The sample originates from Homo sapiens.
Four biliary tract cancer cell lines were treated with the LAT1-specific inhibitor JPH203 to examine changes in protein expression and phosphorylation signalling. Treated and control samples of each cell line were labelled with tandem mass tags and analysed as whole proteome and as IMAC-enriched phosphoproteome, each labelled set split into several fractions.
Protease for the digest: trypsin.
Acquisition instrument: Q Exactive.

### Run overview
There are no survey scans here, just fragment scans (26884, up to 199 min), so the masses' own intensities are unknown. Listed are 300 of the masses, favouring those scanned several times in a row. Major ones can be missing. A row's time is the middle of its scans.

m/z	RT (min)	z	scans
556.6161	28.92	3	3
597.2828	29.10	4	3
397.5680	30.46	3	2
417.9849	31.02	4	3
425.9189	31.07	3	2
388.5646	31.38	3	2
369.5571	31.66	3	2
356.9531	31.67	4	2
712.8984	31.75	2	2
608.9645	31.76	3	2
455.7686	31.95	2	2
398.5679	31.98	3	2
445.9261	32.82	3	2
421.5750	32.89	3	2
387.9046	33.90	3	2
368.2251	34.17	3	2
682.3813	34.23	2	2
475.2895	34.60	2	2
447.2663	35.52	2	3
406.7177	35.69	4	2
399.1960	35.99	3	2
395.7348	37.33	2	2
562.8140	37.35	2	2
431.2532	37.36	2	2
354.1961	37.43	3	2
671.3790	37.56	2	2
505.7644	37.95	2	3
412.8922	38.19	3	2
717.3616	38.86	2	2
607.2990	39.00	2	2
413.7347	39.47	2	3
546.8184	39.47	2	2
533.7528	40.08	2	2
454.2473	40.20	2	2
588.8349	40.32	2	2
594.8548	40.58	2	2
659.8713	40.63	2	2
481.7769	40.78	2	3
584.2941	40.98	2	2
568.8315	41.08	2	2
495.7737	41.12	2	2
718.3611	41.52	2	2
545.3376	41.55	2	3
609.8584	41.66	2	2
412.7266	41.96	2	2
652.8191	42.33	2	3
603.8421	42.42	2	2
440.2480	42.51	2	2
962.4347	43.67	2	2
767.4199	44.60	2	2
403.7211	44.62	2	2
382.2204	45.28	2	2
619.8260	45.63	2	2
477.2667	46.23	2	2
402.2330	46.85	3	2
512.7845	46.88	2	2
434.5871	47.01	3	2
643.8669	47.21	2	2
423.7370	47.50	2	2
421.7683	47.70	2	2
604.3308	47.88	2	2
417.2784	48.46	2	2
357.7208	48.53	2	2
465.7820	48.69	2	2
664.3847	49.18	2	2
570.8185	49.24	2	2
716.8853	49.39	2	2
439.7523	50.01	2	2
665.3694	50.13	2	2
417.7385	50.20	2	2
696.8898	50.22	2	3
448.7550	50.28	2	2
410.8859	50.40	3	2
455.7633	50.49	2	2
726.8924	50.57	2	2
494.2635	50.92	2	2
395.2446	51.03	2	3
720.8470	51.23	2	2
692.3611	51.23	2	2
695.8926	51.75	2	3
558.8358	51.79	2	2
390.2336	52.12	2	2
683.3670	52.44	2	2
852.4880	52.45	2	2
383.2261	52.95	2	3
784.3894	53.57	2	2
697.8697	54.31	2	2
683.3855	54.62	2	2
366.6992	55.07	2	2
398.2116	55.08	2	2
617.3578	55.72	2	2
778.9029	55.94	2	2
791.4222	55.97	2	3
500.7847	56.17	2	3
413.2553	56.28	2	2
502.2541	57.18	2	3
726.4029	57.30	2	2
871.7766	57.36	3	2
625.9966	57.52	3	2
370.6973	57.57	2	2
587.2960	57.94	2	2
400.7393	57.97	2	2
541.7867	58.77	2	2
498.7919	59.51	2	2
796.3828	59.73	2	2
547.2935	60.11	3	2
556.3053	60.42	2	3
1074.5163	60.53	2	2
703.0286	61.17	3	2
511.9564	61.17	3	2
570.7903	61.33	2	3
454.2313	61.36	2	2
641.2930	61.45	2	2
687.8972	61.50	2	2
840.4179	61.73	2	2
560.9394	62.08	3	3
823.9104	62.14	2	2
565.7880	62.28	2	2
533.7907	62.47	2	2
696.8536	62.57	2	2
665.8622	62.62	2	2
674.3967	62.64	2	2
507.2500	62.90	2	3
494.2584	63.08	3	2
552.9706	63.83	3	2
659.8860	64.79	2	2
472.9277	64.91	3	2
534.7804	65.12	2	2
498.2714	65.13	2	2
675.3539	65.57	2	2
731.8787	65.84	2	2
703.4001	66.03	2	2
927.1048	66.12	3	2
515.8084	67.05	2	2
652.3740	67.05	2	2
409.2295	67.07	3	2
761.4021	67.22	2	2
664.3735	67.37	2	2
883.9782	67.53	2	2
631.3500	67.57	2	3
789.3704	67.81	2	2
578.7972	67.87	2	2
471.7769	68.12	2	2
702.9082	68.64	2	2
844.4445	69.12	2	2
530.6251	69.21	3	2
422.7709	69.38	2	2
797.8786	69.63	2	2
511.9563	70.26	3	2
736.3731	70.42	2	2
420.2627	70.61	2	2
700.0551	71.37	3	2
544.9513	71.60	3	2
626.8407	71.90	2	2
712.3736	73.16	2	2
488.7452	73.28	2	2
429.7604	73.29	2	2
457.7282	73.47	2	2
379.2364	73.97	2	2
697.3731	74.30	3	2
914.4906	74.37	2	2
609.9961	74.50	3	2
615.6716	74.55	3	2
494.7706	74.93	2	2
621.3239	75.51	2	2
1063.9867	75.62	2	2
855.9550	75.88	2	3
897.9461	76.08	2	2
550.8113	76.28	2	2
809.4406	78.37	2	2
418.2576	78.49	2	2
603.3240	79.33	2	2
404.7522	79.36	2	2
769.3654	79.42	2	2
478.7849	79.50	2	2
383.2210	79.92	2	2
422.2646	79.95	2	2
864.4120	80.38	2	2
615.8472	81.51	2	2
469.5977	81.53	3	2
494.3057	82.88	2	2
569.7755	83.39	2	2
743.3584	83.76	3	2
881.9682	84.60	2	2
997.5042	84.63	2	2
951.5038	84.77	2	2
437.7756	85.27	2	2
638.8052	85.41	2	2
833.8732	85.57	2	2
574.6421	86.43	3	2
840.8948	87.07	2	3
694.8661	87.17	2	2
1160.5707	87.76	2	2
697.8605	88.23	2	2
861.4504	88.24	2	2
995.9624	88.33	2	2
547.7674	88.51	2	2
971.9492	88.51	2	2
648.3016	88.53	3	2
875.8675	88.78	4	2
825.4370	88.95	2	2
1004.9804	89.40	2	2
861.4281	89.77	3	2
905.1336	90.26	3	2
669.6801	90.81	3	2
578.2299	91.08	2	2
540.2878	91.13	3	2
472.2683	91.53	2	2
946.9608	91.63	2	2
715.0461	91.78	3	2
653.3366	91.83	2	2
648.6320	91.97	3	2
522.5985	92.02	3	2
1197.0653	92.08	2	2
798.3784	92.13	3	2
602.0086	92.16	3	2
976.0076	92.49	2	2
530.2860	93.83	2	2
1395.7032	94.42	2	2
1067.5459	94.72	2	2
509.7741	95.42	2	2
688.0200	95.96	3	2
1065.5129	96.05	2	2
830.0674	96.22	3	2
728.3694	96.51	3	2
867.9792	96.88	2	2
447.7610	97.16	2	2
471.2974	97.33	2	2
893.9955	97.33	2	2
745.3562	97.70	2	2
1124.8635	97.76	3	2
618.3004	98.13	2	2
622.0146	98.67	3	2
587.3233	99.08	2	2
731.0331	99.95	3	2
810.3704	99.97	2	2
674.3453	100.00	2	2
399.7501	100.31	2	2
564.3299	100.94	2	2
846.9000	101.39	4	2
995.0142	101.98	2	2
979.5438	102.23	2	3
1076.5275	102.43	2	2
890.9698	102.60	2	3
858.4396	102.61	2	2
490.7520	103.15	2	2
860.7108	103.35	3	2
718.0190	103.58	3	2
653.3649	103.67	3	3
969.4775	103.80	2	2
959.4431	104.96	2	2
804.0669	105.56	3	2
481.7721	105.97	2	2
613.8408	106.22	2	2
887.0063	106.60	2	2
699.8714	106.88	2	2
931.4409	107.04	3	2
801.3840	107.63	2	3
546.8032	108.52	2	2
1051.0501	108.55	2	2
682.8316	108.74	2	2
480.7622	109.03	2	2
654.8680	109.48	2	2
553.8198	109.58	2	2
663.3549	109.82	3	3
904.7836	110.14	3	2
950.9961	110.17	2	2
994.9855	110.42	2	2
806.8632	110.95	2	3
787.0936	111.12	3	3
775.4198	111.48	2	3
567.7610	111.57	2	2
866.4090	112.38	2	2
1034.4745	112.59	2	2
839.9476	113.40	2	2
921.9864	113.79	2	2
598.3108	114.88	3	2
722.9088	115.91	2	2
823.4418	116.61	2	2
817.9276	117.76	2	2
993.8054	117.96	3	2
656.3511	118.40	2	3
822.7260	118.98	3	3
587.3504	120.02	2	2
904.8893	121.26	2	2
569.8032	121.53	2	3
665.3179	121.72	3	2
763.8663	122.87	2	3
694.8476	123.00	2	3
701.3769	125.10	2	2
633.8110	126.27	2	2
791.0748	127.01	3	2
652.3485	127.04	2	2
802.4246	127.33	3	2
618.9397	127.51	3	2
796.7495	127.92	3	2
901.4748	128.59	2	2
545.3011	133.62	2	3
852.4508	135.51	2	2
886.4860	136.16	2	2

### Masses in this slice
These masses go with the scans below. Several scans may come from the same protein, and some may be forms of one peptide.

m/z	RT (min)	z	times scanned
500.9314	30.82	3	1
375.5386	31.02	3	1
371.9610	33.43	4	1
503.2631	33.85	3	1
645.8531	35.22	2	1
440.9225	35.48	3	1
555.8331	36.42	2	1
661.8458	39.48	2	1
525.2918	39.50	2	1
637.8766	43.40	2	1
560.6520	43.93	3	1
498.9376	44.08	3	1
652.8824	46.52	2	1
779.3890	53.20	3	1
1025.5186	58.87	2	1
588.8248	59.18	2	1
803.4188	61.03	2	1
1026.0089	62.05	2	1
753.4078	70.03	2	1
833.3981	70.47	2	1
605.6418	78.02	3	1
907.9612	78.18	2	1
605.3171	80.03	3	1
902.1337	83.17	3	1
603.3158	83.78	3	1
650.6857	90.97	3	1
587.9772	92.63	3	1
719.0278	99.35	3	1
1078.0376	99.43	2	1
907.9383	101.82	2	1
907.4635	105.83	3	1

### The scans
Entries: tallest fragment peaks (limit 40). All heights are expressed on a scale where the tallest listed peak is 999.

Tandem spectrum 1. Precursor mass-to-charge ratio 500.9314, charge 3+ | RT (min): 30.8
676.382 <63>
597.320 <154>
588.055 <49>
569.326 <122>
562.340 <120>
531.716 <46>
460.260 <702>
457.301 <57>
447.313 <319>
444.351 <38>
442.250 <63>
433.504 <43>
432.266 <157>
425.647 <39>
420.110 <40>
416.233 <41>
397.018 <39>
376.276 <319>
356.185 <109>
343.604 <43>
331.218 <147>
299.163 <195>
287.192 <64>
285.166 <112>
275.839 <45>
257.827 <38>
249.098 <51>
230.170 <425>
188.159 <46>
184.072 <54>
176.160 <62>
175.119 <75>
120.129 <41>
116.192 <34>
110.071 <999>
Best hit: [+229.1629]-TEHNNNDAK[+229.1629]
Match confidence: 99%
Peak assignments:
imm(H) 110.071
cleaved tag 230.170
b3 2+ 299.163
b1 331.218
b4 2+ 356.185
y1 376.276
a2 432.266
b2-H2O 442.250
y2 447.313
b2 460.260
y3 562.340
a3 569.326
b3 597.320
y4 676.382

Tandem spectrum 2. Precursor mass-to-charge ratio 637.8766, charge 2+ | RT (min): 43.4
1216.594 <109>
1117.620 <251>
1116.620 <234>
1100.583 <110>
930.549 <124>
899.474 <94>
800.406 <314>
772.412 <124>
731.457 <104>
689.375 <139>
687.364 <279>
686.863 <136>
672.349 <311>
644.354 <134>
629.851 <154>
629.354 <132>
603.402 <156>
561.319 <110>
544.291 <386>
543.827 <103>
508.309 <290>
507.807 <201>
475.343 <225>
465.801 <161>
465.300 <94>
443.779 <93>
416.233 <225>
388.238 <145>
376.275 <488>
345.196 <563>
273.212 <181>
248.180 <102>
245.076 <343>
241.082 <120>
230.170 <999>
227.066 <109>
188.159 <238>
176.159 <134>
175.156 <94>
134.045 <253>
Best hit: [+229.1629]-DAQQQVK[+229.1629]
Match confidence: 99%
Peak assignments:
cleaved tag 230.170
b1 345.196
y1 376.275
a2 388.238
b2 416.233
y2 475.343
b3 544.291
y3 603.402
a4 644.354
b4 672.349
y4 731.457
a5 772.412
b5 800.406
b6 899.474
y6 930.549

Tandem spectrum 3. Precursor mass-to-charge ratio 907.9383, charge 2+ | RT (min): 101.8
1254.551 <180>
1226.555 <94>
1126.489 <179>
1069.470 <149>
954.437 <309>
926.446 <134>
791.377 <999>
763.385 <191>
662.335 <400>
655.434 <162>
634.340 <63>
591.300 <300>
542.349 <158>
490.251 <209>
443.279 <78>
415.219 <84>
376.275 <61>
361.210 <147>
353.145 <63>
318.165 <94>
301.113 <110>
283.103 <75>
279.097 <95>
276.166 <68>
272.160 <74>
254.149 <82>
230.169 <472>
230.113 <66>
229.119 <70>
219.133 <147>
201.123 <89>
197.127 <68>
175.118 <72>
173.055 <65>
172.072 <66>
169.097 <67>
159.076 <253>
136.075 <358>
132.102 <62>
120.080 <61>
Best hit: [+229.1629]-METAEYN[+0.9840]GQITGASL
Match confidence: 99%
Peak assignments:
y1 132.102
imm(Y) 136.075
internal-TG 159.076
internal-N[+0.9840]G 173.055
y2-H2O 201.123
y2 219.133
internal-TGA 230.113
cleaved tag 230.169
y3-H2O 272.160
internal-YN[+0.9840] 279.097
internal-N[+0.9840]GQ 301.113
b1 361.210
b2 490.251
b3 591.300
a4 634.340
b4 662.335
a5 763.385
b5 791.377
a6 926.446
b6 954.437
b7 1069.470
b8 1126.489
a9 1226.555
b9 1254.551

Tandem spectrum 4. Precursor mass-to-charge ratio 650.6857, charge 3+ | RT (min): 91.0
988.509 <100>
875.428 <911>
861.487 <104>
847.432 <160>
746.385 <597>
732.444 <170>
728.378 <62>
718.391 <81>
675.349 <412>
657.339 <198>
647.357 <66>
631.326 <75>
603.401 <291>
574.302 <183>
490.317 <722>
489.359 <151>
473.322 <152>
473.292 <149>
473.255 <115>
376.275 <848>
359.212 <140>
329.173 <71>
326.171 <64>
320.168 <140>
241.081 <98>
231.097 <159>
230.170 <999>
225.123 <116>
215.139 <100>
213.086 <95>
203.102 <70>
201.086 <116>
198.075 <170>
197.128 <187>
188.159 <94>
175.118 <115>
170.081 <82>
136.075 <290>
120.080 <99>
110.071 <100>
Best hit: [+229.1629]-ENTTAELTEEINK[+229.1629]
Match confidence: 99%
Peak assignments:
internal-LT-H2O 197.128
internal-AE 201.086
internal-TT 203.102
internal-TE-H2O 213.086
internal-LT 215.139
cleaved tag 230.170
internal-TE 231.097
b1 359.212
y1 376.275
b2 473.255
y2-NH3 473.292
y2 490.317
b3 574.302
y3 603.401
a4 647.357
b4-H2O 657.339
b4 675.349
a5 718.391
b5-H2O 728.378
y4 732.444
b5 746.385
a6 847.432
y5 861.487
b6 875.428
b7 988.509

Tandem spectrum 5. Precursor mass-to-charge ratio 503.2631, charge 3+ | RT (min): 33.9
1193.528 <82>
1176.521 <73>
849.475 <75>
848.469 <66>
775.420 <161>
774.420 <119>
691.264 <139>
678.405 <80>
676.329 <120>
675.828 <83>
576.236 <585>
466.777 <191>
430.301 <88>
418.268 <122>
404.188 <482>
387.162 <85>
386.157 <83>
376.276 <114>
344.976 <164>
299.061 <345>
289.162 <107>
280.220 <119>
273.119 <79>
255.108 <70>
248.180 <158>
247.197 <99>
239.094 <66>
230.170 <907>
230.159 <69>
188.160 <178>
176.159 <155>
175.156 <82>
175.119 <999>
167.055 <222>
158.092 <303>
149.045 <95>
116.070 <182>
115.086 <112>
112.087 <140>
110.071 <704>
Best hit: [+229.1629]-K[+229.1629]TEN[+0.9840]GDNDR
Match confidence: 99%
Peak assignments:
imm(R-NH3) 112.087
y1-NH3 158.092
y1 175.119
cleaved tag 230.170
y2-NH3 273.119
y3-NH3 387.162
y3 404.188
b4 2+ 466.777
y5 576.236
y6 691.264

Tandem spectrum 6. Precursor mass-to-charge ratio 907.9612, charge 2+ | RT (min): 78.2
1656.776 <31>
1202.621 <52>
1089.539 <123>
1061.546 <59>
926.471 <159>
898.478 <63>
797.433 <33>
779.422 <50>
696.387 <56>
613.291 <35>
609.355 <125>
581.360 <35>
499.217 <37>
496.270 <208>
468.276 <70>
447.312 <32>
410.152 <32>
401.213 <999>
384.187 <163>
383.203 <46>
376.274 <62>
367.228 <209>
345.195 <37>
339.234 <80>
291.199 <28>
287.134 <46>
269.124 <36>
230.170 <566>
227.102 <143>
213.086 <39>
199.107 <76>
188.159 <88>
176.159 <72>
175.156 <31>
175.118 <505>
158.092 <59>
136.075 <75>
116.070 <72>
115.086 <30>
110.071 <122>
Best hit: [+229.1629]-HELSTEYIPDPER
Match confidence: 99%
Peak assignments:
imm(H) 110.071
imm(Y) 136.075
y1-NH3 158.092
y1 175.118
internal-PE-CO 199.107
internal-PD 213.086
internal-PE 227.102
cleaved tag 230.170
y2-NH3 287.134
a1 339.234
b1 367.228
y3-H2O 383.203
y3-NH3 384.187
y3 401.213
a2 468.276
b2 496.270
y4-NH3 499.217
a3 581.360
b3 609.355
y5 613.291
b4 696.387
b5-H2O 779.422
b5 797.433
a6 898.478
b6 926.471
a7 1061.546
b7 1089.539
b8 1202.621

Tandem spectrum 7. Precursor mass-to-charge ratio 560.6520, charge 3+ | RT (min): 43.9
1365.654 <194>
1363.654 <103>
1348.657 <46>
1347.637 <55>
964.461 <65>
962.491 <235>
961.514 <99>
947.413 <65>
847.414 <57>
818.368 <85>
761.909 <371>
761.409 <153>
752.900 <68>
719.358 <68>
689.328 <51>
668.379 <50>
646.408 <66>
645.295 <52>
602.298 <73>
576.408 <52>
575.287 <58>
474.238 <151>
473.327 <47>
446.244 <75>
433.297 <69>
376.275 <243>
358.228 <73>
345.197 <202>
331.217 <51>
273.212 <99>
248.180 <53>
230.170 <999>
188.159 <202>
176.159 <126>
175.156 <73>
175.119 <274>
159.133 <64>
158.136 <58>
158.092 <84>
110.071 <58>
Best hit: [+229.1629]-DEQSEEK[+229.1629]K[+229.1629]
Match confidence: 99%
Peak assignments:
cleaved tag 230.170
b1 345.197
y1 376.275
a2 446.244
b2 474.238
b3 602.298
y7 2+ 668.379
b4 689.328
b5 818.368
b6 947.413

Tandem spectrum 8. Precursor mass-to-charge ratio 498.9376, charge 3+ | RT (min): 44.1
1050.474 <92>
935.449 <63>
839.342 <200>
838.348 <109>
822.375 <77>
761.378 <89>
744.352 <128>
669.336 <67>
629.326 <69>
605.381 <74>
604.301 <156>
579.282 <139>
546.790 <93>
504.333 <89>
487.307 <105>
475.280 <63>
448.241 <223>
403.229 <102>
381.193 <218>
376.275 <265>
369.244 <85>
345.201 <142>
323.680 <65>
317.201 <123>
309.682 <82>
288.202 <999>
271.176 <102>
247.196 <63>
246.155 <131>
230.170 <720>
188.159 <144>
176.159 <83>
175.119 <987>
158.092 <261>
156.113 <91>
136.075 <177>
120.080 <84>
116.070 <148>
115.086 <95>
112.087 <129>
Best hit: [+229.1629]-RMEDETQK[+229.1629]
Match confidence: 99%
Peak assignments:
imm(R-NH3) 112.087
cleaved tag 230.170
b3 2+ 323.680
y1 376.275
b4 2+ 381.193
y2-NH3 487.307
y2 504.333
y3 605.381
b3-NH3 629.326
b4-NH3 744.352
b4 761.378

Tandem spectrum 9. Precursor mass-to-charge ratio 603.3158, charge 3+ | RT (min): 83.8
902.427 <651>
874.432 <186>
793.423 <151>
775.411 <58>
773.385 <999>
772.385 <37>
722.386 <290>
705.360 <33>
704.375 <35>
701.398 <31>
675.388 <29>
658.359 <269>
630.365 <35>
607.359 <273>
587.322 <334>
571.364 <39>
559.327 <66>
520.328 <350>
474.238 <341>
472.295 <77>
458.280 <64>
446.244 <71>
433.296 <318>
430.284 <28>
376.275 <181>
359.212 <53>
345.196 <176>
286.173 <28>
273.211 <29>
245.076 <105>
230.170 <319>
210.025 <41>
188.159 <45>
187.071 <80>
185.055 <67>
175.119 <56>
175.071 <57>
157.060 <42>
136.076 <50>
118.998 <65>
Best hit: [+229.1629]-DELADEIAN[+0.9840]SSGK[+229.1629]
Match confidence: 99%
Peak assignments:
internal-SS-H2O 157.060
internal-SS 175.071
internal-AD 187.071
cleaved tag 230.170
internal-DE 245.076
b1 345.196
y1 376.275
y2 433.296
a2 446.244
b2 474.238
y3 520.328
a3 559.327
b3 587.322
y4 607.359
a4 630.365
b4 658.359
y5-H2O 704.375
y5-NH3 705.360
y5 722.386
b5 773.385
y6-H2O 775.411
y6 793.423
a6 874.432
b6 902.427

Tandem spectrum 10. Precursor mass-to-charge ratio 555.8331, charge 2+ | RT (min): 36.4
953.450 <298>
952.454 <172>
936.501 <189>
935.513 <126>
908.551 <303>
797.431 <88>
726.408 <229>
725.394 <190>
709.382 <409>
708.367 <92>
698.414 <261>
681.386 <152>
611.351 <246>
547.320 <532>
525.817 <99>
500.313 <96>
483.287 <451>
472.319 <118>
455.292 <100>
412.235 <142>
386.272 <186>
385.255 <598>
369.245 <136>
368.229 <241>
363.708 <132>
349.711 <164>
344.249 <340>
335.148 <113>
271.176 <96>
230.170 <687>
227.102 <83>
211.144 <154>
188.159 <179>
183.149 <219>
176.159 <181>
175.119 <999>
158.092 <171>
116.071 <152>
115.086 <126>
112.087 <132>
Best hit: [+229.1629]-RNPEPLR
Match confidence: 99%
Peak assignments:
imm(R-NH3) 112.087
y1-NH3 158.092
y1 175.119
internal-PL-CO 183.149
internal-PL 211.144
internal-PE 227.102
cleaved tag 230.170
y2-NH3 271.176
b4 2+ 363.708
y3-NH3 368.229
y3 385.255
b1 386.272
b5 2+ 412.235
a2 472.319
b2-NH3 483.287
b2 500.313
precursor-NH3 2+ 547.320
y5 611.351
a4 698.414
y6-NH3 708.367
b4-NH3 709.382
y6 725.394
b4 726.408

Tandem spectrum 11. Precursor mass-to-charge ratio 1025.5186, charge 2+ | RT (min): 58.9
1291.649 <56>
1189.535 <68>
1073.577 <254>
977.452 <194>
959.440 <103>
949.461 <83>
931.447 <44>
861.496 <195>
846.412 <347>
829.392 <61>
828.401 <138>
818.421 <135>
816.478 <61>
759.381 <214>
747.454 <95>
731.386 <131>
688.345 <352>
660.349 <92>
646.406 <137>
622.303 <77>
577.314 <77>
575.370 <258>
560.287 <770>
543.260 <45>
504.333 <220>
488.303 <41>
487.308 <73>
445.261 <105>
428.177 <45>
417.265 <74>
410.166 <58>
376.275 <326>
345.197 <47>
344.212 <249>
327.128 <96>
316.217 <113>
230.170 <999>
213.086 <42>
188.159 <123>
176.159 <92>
Best hit: [+229.1629]-NTDQASMPDNTAAQK[+229.1629]
Match confidence: 99%
Peak assignments:
internal-PD 213.086
cleaved tag 230.170
a1 316.217
internal-PDN 327.128
b1 344.212
y1 376.275
a2 417.265
internal-PDNT 428.177
b2 445.261
y2-NH3 487.308
y2 504.333
b3-NH3 543.260
b3 560.287
y3 575.370
y4 646.406
a4 660.349
b4 688.345
a5 731.386
y5 747.454
b5 759.381
a6 818.421
b6-H2O 828.401
b6-NH3 829.392
b6 846.412
y6 861.496
a7 949.461
b7-H2O 959.440
b7 977.452
y8 1073.577
b9 1189.535
y10 1291.649

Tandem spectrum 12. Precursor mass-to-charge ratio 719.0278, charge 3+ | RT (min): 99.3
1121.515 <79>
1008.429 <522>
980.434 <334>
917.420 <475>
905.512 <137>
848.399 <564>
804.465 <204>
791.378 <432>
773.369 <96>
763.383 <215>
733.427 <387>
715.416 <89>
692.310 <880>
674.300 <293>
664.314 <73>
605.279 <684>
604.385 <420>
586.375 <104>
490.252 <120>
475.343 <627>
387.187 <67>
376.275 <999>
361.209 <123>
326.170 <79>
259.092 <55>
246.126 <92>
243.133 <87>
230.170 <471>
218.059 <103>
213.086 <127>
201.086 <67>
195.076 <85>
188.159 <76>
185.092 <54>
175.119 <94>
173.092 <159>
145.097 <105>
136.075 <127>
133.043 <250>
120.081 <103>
Best hit: [+229.1629]-MEDSVGC[+57.0215]LETAEEVK[+229.1629]
Match confidence: 99%
Peak assignments:
imm(C(cam)) 133.043
internal-TA-CO 145.097
internal-TA 173.092
internal-AE 201.086
internal-GC[+57.0215] 218.059
cleaved tag 230.170
internal-LE 243.133
internal-EE 259.092
b1 361.209
y1 376.275
y2 475.343
b2 490.252
y3-H2O 586.375
y3 604.385
b3 605.279
a4 664.314
b4-H2O 674.300
b4 692.310
y4-H2O 715.416
y4 733.427
a5 763.383
b5-H2O 773.369
b5 791.378
y5 804.465
b6 848.399
y6 905.512
a7 980.434
b7 1008.429
b8 1121.515

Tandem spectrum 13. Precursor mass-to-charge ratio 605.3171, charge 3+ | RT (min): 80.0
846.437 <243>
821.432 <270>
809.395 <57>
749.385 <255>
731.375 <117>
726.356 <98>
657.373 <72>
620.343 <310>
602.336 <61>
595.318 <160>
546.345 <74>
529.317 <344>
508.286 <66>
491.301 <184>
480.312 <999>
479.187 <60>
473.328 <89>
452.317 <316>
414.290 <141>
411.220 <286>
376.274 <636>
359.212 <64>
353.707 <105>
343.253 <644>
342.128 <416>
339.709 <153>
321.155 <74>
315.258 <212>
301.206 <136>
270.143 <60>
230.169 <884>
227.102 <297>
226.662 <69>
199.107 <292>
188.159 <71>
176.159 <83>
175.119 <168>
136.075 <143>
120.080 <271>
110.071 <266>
Best hit: [+229.1629]-LHPEDFPEEDK[+229.1629]
Match confidence: 99%
Peak assignments:
imm(H) 110.071
imm(F) 120.080
internal-PE-CO 199.107
internal-PE 227.102
cleaved tag 230.169
a1 315.258
internal-PED 342.128
b1 343.253
b4 2+ 353.707
y1 376.274
b5 2+ 411.220
a2 452.317
internal-HPED 479.187
b2 480.312
y2 491.301
y3-H2O 602.336
y3 620.343
y4-H2O 731.375
y4 749.385
b5 821.432
y5 846.437
Probable second peptide in the scan: [+229.1629]-ALDQSDNDMSAVYR, charge 3, m/z 605.29; its peaks: y1 175.119, b2 414.290, y4 508.286, b3 529.317, y5 595.318, b4 657.373, y6 726.356

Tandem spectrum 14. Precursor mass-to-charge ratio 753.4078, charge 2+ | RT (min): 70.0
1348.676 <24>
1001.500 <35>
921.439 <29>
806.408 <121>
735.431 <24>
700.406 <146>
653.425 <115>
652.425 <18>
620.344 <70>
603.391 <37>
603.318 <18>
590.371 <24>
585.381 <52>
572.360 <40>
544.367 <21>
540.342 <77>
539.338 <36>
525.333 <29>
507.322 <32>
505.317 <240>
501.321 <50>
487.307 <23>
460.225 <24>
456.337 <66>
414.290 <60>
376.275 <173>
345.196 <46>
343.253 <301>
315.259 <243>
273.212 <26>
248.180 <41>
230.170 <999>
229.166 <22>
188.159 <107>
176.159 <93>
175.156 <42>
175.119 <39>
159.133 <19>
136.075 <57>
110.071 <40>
Best hit: [+229.1629]-IIEN[+0.9840]GEN[+0.9840]EK[+229.1629]
Match confidence: 99%
Peak assignments:
cleaved tag 230.170
a1 315.259
b1 343.253
y1 376.275
b2 456.337
y2-H2O 487.307
y2 505.317
b3 585.381
y3-NH3 603.318
y3 620.344
b4 700.406
y5 806.408
y6 921.439
b7 1001.500

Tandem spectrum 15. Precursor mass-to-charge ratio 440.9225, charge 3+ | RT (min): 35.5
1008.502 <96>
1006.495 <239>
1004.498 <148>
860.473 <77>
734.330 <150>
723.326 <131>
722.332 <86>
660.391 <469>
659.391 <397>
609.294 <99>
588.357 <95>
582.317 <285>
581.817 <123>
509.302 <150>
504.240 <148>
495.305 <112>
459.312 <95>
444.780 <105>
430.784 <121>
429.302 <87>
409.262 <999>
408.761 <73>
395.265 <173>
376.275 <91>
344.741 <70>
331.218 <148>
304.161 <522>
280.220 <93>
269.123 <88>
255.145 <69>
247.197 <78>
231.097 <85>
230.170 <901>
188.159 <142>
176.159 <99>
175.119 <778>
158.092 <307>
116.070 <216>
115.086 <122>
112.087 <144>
Best hit: [+229.1629]-K[+229.1629]TEAEER
Match confidence: 99%
Peak assignments:
imm(R-NH3) 112.087
y1-NH3 158.092
y1 175.119
cleaved tag 230.170
y2 304.161
b2 2+ 344.741
b3 2+ 409.262
b4 2+ 444.780
y4 504.240
b5 2+ 509.302
y6 734.330

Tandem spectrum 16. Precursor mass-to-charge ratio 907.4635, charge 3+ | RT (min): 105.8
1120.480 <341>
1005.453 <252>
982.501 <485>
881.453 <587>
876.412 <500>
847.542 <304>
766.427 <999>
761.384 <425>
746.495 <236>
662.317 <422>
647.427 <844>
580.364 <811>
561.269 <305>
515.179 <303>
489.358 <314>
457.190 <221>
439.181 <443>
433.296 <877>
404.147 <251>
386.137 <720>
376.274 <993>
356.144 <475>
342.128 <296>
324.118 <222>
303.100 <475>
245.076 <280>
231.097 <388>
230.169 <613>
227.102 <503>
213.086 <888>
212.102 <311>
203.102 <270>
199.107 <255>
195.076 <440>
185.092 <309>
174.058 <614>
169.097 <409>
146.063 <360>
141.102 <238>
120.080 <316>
Best hit: [+229.1629]-DSETVDEDEEVDPALTVGTIK[+229.1629]
Match confidence: 99%
Peak assignments:
cleaved tag 230.169
y1 376.274
y2 489.358
b3 561.269
y4 647.427
b4 662.317
y5 746.495
b5 761.384
y6 847.542
b6 876.412
b7 1005.453
b8 1120.480

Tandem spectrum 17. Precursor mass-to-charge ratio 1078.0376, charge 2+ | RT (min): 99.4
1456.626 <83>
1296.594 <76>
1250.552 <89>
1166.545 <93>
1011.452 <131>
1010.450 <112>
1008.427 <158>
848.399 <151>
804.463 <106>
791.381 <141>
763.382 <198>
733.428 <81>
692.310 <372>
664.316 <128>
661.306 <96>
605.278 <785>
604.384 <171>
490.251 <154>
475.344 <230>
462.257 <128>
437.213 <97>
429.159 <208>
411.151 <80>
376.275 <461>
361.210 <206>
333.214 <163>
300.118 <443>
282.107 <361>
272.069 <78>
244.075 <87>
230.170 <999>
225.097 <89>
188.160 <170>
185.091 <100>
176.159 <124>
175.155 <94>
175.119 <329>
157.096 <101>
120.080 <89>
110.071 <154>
Same neutral mass as scan 12, in a different charge state and at about the same time. Shared peaks include that scan's b5, b6, b7, y1, y2, y3, y4 and y5.
Best hit: [+229.1629]-MEDSVGC[+57.0215]LETAEEVK[+229.1629]
Match confidence: 99%
Peak assignments:
internal-VG 157.096
cleaved tag 230.170
a1 333.214
b1 361.210
y1 376.275
a2 462.257
y2 475.344
b2 490.251
y3 604.384
b3 605.278
a4 664.316
b4 692.310
y4 733.428
a5 763.382
b5 791.381
y5 804.463
b6 848.399
b7 1008.427
b9 1250.552

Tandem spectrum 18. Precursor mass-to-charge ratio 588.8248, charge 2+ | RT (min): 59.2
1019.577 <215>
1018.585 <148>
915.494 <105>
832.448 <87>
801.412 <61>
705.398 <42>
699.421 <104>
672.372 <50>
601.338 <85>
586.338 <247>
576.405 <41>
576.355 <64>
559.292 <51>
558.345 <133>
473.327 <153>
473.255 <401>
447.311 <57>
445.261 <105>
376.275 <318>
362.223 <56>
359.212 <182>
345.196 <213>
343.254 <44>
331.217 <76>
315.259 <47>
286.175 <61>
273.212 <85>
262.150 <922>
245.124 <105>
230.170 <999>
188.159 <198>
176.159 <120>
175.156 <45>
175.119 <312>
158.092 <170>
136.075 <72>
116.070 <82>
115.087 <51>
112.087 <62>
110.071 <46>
Best hit: [+229.1629]-DQILTDSR
Match confidence: 99%
Peak assignments:
imm(R-NH3) 112.087
y1-NH3 158.092
y1 175.119
cleaved tag 230.170
y2-NH3 245.124
y2 262.150
b1 345.196
a2 445.261
b2 473.255
a3 558.345
b3 586.338
b4 699.421
y7 832.448
b6 915.494

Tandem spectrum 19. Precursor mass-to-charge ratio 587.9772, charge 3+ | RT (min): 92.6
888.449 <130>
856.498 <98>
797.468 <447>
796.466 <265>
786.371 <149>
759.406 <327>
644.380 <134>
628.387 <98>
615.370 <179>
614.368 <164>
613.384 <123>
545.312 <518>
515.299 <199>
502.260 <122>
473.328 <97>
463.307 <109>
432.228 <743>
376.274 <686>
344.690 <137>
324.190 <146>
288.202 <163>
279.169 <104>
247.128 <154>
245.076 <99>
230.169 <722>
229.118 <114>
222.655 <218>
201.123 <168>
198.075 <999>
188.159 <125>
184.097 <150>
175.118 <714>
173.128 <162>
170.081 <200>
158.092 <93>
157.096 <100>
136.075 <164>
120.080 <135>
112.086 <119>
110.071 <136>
Best hit: [+229.1629]-SDIVDSLDEDRLR
Match confidence: 99%
Peak assignments:
imm(R-NH3) 112.086
y1-NH3 158.092
y1 175.118
y3 2+ 222.655
cleaved tag 230.169
y2 288.202
y5 2+ 344.690
b2 432.228
y8 2+ 502.260
b3 545.312
b4 644.380
b5 759.406
y6-NH3 786.371

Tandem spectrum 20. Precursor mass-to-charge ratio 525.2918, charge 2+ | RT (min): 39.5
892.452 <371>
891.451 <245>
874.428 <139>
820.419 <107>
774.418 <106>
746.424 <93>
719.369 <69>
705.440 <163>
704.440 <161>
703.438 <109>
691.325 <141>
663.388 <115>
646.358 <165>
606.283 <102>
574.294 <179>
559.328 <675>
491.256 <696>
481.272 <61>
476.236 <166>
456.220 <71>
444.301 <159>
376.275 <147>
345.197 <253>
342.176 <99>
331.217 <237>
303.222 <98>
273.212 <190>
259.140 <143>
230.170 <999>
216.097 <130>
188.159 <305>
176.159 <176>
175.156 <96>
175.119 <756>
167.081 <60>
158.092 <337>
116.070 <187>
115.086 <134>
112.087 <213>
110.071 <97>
Best hit: [+229.1629]-TLDSQTR
Match confidence: 99%
Peak assignments:
imm(R-NH3) 112.087
y1-NH3 158.092
y1 175.119
internal-SQ 216.097
cleaved tag 230.170
y2-NH3 259.140
a1 303.222
b1 331.217
b2 444.301
y4 491.256
b3 559.328
y5 606.283
b4 646.358
y6 719.369
a5 746.424
b5 774.418

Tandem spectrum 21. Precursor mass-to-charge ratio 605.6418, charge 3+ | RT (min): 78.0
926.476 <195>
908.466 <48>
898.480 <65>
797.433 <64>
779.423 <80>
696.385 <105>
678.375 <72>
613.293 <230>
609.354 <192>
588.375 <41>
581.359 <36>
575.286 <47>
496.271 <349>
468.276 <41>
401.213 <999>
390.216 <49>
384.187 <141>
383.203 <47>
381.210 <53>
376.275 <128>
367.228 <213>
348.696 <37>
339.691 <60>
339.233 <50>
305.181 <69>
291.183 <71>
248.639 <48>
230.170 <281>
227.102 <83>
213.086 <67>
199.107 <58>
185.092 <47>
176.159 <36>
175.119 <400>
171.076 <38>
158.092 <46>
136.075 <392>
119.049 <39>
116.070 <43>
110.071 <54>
Same neutral mass as scan 6, in a different charge state and at about the same time. The peaks in common include that scan's b2, b3, b4, b5, b6, y1, y3 and y5.
Best hit: [+229.1629]-HELSTEYIPDPER
Match confidence: 99%
Peak assignments:
imm(H) 110.071
imm(Y) 136.075
y1-NH3 158.092
y1 175.119
internal-PD-CO 185.092
internal-PE-CO 199.107
internal-PD 213.086
internal-PE 227.102
cleaved tag 230.170
b2 2+ 248.639
b3 2+ 305.181
a1 339.233
b4-H2O 2+ 339.691
b4 2+ 348.696
b1 367.228
y3-H2O 383.203
y3-NH3 384.187
b5-H2O 2+ 390.216
y3 401.213
a2 468.276
b2 496.271
a3 581.359
b3 609.354
y5 613.293
b4-H2O 678.375
b4 696.385
b5-H2O 779.423
b5 797.433
a6 898.480
b6-H2O 908.466
b6 926.476

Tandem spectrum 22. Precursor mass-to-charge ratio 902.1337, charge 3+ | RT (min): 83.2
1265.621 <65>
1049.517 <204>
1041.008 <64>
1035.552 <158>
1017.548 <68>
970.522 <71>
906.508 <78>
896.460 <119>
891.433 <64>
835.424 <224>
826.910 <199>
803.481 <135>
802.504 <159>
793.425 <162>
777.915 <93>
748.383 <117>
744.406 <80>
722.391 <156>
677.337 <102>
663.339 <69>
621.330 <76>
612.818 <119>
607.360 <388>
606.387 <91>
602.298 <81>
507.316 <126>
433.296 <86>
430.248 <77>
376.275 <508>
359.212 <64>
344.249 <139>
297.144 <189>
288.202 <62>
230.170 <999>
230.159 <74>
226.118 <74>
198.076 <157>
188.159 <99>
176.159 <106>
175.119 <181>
Relative to scan 9, the neutral mass is about 896.45 Da heavier. Shared peaks include scan 9's y1, y2, y4, y5 and y6.
Best hit: [+229.1629]-RQAQQERDELADEIAN[+0.9840]SSGK[+229.1629]
Match confidence: 99%
Peak assignments:
cleaved tag 230.170
y1 376.275
y2 433.296
y4 607.360
b8-NH3 2+ 612.818
b8 2+ 621.330
b9-NH3 2+ 677.337
y5 722.391
b11 2+ 777.915
y6 793.425
b12-NH3 2+ 826.910
b12 2+ 835.424
b13-NH3 2+ 891.433
precursor-NH3 3+ 896.460
y7 906.508
b6 970.522
y8-H2O 1017.548
y8 1035.552
b16-NH3 2+ 1041.008
b16 2+ 1049.517

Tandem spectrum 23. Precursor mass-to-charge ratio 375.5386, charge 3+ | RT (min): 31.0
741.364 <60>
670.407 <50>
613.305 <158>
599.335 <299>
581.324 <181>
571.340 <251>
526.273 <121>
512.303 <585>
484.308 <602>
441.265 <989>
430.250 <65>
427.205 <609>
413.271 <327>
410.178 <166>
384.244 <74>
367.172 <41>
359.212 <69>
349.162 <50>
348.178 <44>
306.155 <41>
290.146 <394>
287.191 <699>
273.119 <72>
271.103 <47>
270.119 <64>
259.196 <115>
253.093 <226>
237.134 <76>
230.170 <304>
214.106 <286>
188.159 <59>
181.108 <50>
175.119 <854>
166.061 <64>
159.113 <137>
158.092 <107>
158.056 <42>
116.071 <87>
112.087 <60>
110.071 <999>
Best hit: [+229.1629]-GPGASVHDR
Match confidence: 99%
Peak assignments:
imm(H) 110.071
imm(R-NH3) 112.087
y1-NH3 158.092
y1 175.119
y3 2+ 214.106
cleaved tag 230.170
internal-VH 237.134
internal-HD 253.093
a1 259.196
y2-NH3 273.119
b1 287.191
y2 290.146
b2 384.244
y3-NH3 410.178
a3 413.271
y3 427.205
b3 441.265
a4 484.308
b4 512.303
y4 526.273
a5 571.340
b5-H2O 581.324
b5 599.335
y5 613.305
y7 741.364

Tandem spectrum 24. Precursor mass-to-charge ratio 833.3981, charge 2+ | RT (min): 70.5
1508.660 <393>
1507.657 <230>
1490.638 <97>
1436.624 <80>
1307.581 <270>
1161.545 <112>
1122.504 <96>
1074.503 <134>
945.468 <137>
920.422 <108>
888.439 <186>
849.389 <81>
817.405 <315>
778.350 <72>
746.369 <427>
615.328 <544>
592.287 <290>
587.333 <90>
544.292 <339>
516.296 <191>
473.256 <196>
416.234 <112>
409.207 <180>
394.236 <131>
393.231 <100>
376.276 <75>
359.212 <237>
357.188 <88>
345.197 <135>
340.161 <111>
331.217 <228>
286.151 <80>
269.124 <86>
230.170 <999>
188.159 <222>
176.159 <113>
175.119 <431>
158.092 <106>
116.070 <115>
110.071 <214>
Best hit: [+229.1629]-EGGAAMAAGESMAQR
Match confidence: 99%
Peak assignments:
y1-NH3 158.092
y1 175.119
cleaved tag 230.170
y2-NH3 286.151
a1 331.217
y3-NH3 357.188
b1 359.212
b2 416.234
b3 473.256
a4 516.296
b4 544.292
a5 587.333
y5 592.287
b5 615.328
b6 746.369
y7 778.350
b7 817.405
y8 849.389
b8 888.439
y9 920.422
b9 945.468
b10 1074.503
y11 1122.504
b11 1161.545
y14 1307.581

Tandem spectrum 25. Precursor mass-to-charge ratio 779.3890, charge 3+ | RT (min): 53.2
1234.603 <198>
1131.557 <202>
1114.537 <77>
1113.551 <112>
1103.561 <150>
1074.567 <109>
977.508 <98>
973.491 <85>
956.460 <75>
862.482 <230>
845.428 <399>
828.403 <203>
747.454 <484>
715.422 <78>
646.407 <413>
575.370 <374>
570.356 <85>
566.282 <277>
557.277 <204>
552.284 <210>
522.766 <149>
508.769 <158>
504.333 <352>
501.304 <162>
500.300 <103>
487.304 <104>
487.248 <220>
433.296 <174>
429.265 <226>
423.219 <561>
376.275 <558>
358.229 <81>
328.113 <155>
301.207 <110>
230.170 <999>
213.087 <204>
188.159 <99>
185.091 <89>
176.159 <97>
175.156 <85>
Against scan 11, this peptide measures about 286.12 Da heavier. The peaks in common include that scan's y1, y2, y3, y4 and y5.
Best hit: [+229.1629]-ERNTDQASMPDN[+0.9840]TAAQK[+229.1629]
Match confidence: 99%
Peak assignments:
internal-PD-CO 185.091
internal-PD 213.087
cleaved tag 230.170
internal-PDN[+0.9840] 328.113
y1 376.275
b5 2+ 423.219
b6 2+ 487.248
y2-NH3 487.304
y2 504.333
b7 2+ 522.766
b8-H2O 2+ 557.277
b8 2+ 566.282
y3 575.370
y4 646.407
y5 747.454
b5-NH3 828.403
b5 845.428
y6 862.482
b6-NH3 956.460
b6 973.491
y7 977.508
y8 1074.567
a8 1103.561
b8-H2O 1113.551
b8-NH3 1114.537
b8 1131.557

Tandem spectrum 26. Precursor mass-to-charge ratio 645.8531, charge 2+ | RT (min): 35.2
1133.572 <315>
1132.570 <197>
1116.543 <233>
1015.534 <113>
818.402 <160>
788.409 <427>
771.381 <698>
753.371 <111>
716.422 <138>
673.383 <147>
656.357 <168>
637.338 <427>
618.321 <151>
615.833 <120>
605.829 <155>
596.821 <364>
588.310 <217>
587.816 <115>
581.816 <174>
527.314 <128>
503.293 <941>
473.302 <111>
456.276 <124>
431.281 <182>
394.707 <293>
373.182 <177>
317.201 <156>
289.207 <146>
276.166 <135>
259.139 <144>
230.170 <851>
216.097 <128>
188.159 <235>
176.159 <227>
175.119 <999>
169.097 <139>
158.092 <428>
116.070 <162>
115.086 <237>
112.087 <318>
Best hit: [+229.1629]-SRAEDLNTR
Match confidence: 99%
Peak assignments:
imm(R-NH3) 112.087
y1-NH3 158.092
y1 175.119
internal-NT 216.097
cleaved tag 230.170
y2-NH3 259.139
y2 276.166
a1 289.207
b1 317.201
y3-NH3 373.182
b5 2+ 394.707
b2-NH3 456.276
b2 473.302
y4 503.293
b3-NH3 527.314
y5 618.321
precursor-NH3 2+ 637.338
b4-NH3 656.357
b4 673.383
b5-NH3 771.381
b5 788.409
y7 818.402
b7 1015.534

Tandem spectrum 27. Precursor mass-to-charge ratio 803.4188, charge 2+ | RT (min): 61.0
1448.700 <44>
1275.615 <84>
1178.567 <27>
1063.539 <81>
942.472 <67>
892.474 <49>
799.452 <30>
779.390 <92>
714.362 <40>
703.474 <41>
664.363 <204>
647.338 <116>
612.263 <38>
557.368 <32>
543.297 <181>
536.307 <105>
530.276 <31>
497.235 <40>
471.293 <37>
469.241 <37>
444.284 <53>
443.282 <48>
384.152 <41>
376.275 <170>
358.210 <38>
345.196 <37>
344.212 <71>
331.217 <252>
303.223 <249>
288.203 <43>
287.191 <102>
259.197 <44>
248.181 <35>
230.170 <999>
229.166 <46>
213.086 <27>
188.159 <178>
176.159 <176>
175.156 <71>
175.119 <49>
Best hit: [+229.1629]-TPDGNLDQC[+57.0215]K[+229.1629]
Match confidence: 99%
Peak assignments:
internal-PD 213.086
cleaved tag 230.170
a1 303.223
b1 331.217
y1 376.275
internal-PDGN 384.152
internal-PDGNL 497.235
y2 536.307
b3 543.297
internal-PDGNLD 612.263
y3-NH3 647.338
y3 664.363
b5 714.362
y4 779.390
y5 892.474
b7 942.472
y7 1063.539
y8 1178.567
y9 1275.615

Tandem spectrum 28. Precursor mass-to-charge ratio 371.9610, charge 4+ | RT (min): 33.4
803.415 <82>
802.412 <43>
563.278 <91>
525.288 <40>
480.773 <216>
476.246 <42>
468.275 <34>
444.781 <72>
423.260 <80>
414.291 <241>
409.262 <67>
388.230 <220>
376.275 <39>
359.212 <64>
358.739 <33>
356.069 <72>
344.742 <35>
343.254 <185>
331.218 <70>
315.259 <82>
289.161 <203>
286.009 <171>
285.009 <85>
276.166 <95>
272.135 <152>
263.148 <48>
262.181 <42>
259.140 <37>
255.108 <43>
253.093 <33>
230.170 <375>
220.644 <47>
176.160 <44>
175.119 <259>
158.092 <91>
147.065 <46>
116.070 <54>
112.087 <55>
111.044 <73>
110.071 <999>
Best hit: [+229.1629]-EK[+229.1629]EDHVNR
Match confidence: 99%
Peak assignments:
imm(H) 110.071
imm(R-NH3) 112.087
y1-NH3 158.092
y1 175.119
cleaved tag 230.170
internal-DH 253.093
y4 2+ 263.148
y2-NH3 272.135
y2 289.161
a1 331.218
b2 2+ 358.739
b1 359.212
y3 388.230
b3 2+ 423.260
b4 2+ 480.773
y4 525.288

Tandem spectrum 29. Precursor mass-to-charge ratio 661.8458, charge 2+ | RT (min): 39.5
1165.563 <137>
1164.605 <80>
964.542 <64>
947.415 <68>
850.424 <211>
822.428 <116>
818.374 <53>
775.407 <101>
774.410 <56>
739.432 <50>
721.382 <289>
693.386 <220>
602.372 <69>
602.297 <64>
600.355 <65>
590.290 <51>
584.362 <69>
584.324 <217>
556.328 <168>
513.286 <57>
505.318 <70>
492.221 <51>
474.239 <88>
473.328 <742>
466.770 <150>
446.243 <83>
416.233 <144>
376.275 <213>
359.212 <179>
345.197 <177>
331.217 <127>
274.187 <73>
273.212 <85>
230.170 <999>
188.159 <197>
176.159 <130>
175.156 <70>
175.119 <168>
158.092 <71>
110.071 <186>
Against scan 7, the neutral mass is about 357.26 Da lighter. The peaks in common include scan 7's b1, b2, b3, b5, b6 and y1.
Best hit: [+229.1629]-DEQSEEK[+229.1629]
Match confidence: 98%
Peak assignments:
cleaved tag 230.170
b1 345.197
y1 376.275
a2 446.243
b2 474.239
y2 505.318
b3 602.297
b5 818.374
b6 947.415
Probable second peptide in the scan: [+229.1629]-EGPAHEPK[+229.1629], charge 2, m/z 661.88; its peaks: b2 416.233, y2 473.328, b3 513.286, b4 584.324, y3 602.372, b5 721.382, y4 739.432, b6 850.424, y7 964.542

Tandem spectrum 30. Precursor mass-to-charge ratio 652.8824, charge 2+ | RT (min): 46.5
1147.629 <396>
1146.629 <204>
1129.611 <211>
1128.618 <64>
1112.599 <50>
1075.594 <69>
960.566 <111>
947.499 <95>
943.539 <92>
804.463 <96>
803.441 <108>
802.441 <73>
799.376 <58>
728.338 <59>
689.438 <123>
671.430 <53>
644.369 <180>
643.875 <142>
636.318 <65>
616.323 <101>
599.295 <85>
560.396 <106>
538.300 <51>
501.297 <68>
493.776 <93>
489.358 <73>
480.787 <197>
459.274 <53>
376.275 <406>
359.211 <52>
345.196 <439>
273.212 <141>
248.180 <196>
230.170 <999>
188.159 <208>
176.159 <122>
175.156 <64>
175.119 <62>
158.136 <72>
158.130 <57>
Best hit: [+229.1629]-N[+0.9840]RDEAIK[+229.1629]
Match confidence: 99%
Peak assignments:
cleaved tag 230.170
b1 345.196
y1 376.275
y6 2+ 480.787
y2 489.358
b2 501.297
y3 560.396
b3-NH3 599.295
b3 616.323
precursor-H2O 2+ 643.875
precursor-NH3 2+ 644.369
y4-H2O 671.430
y4 689.438
b4-NH3 728.338
b5-NH3 799.376
y5 804.463
y6-NH3 943.539
y6 960.566

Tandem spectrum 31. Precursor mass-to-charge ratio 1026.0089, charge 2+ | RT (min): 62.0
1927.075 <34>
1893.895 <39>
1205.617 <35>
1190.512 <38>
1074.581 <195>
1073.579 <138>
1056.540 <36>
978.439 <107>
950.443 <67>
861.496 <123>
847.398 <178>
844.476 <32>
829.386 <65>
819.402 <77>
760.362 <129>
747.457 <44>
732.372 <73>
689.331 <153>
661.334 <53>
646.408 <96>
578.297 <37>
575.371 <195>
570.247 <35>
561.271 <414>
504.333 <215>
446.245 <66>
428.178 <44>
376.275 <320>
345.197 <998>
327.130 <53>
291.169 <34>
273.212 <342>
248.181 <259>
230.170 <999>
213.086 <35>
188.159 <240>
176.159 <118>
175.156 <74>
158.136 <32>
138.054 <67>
Compared with scan 11, the neutral mass is about 0.98 Da heavier. Shared peaks include scan 11's y1, y2, y3, y4, y5, y6 and y8. Shifted by that mass: that scan's b1 to 345.197, b2 to 446.245, b3 to 561.271, b4 to 689.331, b5 to 760.362.
Best hit: [+229.1629]-N[+0.9840]TDQASMPDNTAAQK[+229.1629]
Match confidence: 99%
Peak assignments:
internal-PD 213.086
cleaved tag 230.170
internal-PDN 327.130
b1 345.197
y1 376.275
internal-PDNT 428.178
b2 446.245
y2 504.333
b3 561.271
internal-PDNTAA 570.247
y3 575.371
y4 646.408
a4 661.334
b4 689.331
a5 732.372
y5 747.457
b5 760.362
a6 819.402
b6-H2O 829.386
y6-NH3 844.476
b6 847.398
y6 861.496
a7 950.443
b7 978.439
y8 1073.579
b9 1190.512

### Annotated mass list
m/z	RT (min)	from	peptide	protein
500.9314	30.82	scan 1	[+229.1629]-TEHNNNDAK[+229.1629]	C2orf49
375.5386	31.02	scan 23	[+229.1629]-GPGASVHDR	BAG6
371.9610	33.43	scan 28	[+229.1629]-EK[+229.1629]EDHVNR	HMMR
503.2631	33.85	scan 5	[+229.1629]-K[+229.1629]TEN[+0.9840]GDNDR	C2orf49
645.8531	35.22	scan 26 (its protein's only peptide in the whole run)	[+229.1629]-SRAEDLNTR	TMED7 (or a close relative) (rests on one peptide)
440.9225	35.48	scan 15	[+229.1629]-K[+229.1629]TEAEER	PDCD11
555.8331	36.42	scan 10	[+229.1629]-RNPEPLR	NDUFC2 (or a close relative)
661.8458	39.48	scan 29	[+229.1629]-DEQSEEK[+229.1629]	MYH9
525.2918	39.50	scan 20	[+229.1629]-TLDSQTR	BAG6
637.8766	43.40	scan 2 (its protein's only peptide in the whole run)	[+229.1629]-DAQQQVK[+229.1629]	KIFC1 (rests on one peptide)
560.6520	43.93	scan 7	[+229.1629]-DEQSEEK[+229.1629]K[+229.1629]	MYH9
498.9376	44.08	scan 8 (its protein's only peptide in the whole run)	[+229.1629]-RMEDETQK[+229.1629]	PITPNB (rests on one peptide)
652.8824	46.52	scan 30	[+229.1629]-N[+0.9840]RDEAIK[+229.1629]	MYH9
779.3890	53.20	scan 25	[+229.1629]-ERNTDQASMPDN[+0.9840]TAAQK[+229.1629]	MYH9 (or a close relative)
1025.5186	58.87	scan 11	[+229.1629]-NTDQASMPDNTAAQK[+229.1629]	MYH9 (or a close relative)
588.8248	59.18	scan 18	[+229.1629]-DQILTDSR	WASHC5
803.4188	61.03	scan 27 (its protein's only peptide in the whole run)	[+229.1629]-TPDGNLDQC[+57.0215]K[+229.1629]	SLC7A1 (rests on one peptide)
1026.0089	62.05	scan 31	[+229.1629]-N[+0.9840]TDQASMPDNTAAQK[+229.1629]	MYH9 (or a close relative)
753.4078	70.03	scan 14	[+229.1629]-IIEN[+0.9840]GEN[+0.9840]EK[+229.1629]	REXO2
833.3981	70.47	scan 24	[+229.1629]-EGGAAMAAGESMAQR	REXO2
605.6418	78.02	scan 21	[+229.1629]-HELSTEYIPDPER	PDCD11
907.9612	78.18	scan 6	[+229.1629]-HELSTEYIPDPER	PDCD11
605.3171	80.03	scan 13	[+229.1629]-LHPEDFPEEDK[+229.1629]	NDUFC2
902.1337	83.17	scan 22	[+229.1629]-RQAQQERDELADEIAN[+0.9840]SSGK[+229.1629]	MYH9
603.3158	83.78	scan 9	[+229.1629]-DELADEIAN[+0.9840]SSGK[+229.1629]	MYH9
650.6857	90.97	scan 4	[+229.1629]-ENTTAELTEEINK[+229.1629]	HMMR
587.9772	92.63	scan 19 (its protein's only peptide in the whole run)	[+229.1629]-SDIVDSLDEDRLR	MICALL2 (rests on one peptide)
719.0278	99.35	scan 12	[+229.1629]-MEDSVGC[+57.0215]LETAEEVK[+229.1629]	MYH9
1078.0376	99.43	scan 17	[+229.1629]-MEDSVGC[+57.0215]LETAEEVK[+229.1629]	MYH9
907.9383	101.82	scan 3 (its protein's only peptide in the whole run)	[+229.1629]-METAEYN[+0.9840]GQITGASL	NR2C2 (rests on one peptide)
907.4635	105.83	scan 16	[+229.1629]-DSETVDEDEEVDPALTVGTIK[+229.1629]	PDCD11

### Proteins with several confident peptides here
- Scans 1 and 5: 2 peptides of Ashwin (C2orf49, Q9BVC5). These scans cover residues 117-125 and 164-172 of its 232 residues.
- Scans 4 and 28: 2 peptides of Hyaluronan mediated motility receptor (HMMR, O75330). These scans cover residues 299-306 and 566-578 of its 724 residues.
- Scans 6, 15, 16 and 21: 3 peptides of Protein RRP5 homolog (PDCD11, Q14690). These scans cover residues 572-584, 1009-1029 and 1421-1427 of its 1871 residues.
- Scans 7, 9, 11, 12, 17, 22, 25, 29, 30 and 31: 8 peptides of Myosin-9 (MYH9, P35579). These scans cover residues 357-373, 1373-1387, 1577-1584, 1632-1638 and 1697-1716 of its 1960 residues. 2 of the peptides could also come from a close relative.
- Scans 10 and 13: 2 peptides of NADH dehydrogenase [ubiquinone] 1 subunit C2 (NDUFC2, O95298). These scans cover residues 5-11 and 95-105 of its 119 residues. 1 of the peptides could also come from a close relative.
- Scans 14 and 24: 2 peptides of Oligoribonuclease, mitochondrial (REXO2, Q9Y3B8). These scans cover residues 28-42 and 226-234 of its 237 residues.
- Scans 20 and 23: 2 peptides of Large proline-rich protein BAG6 (BAG6, P46379). These scans cover residues 23-29 and 119-127 of its 1132 residues.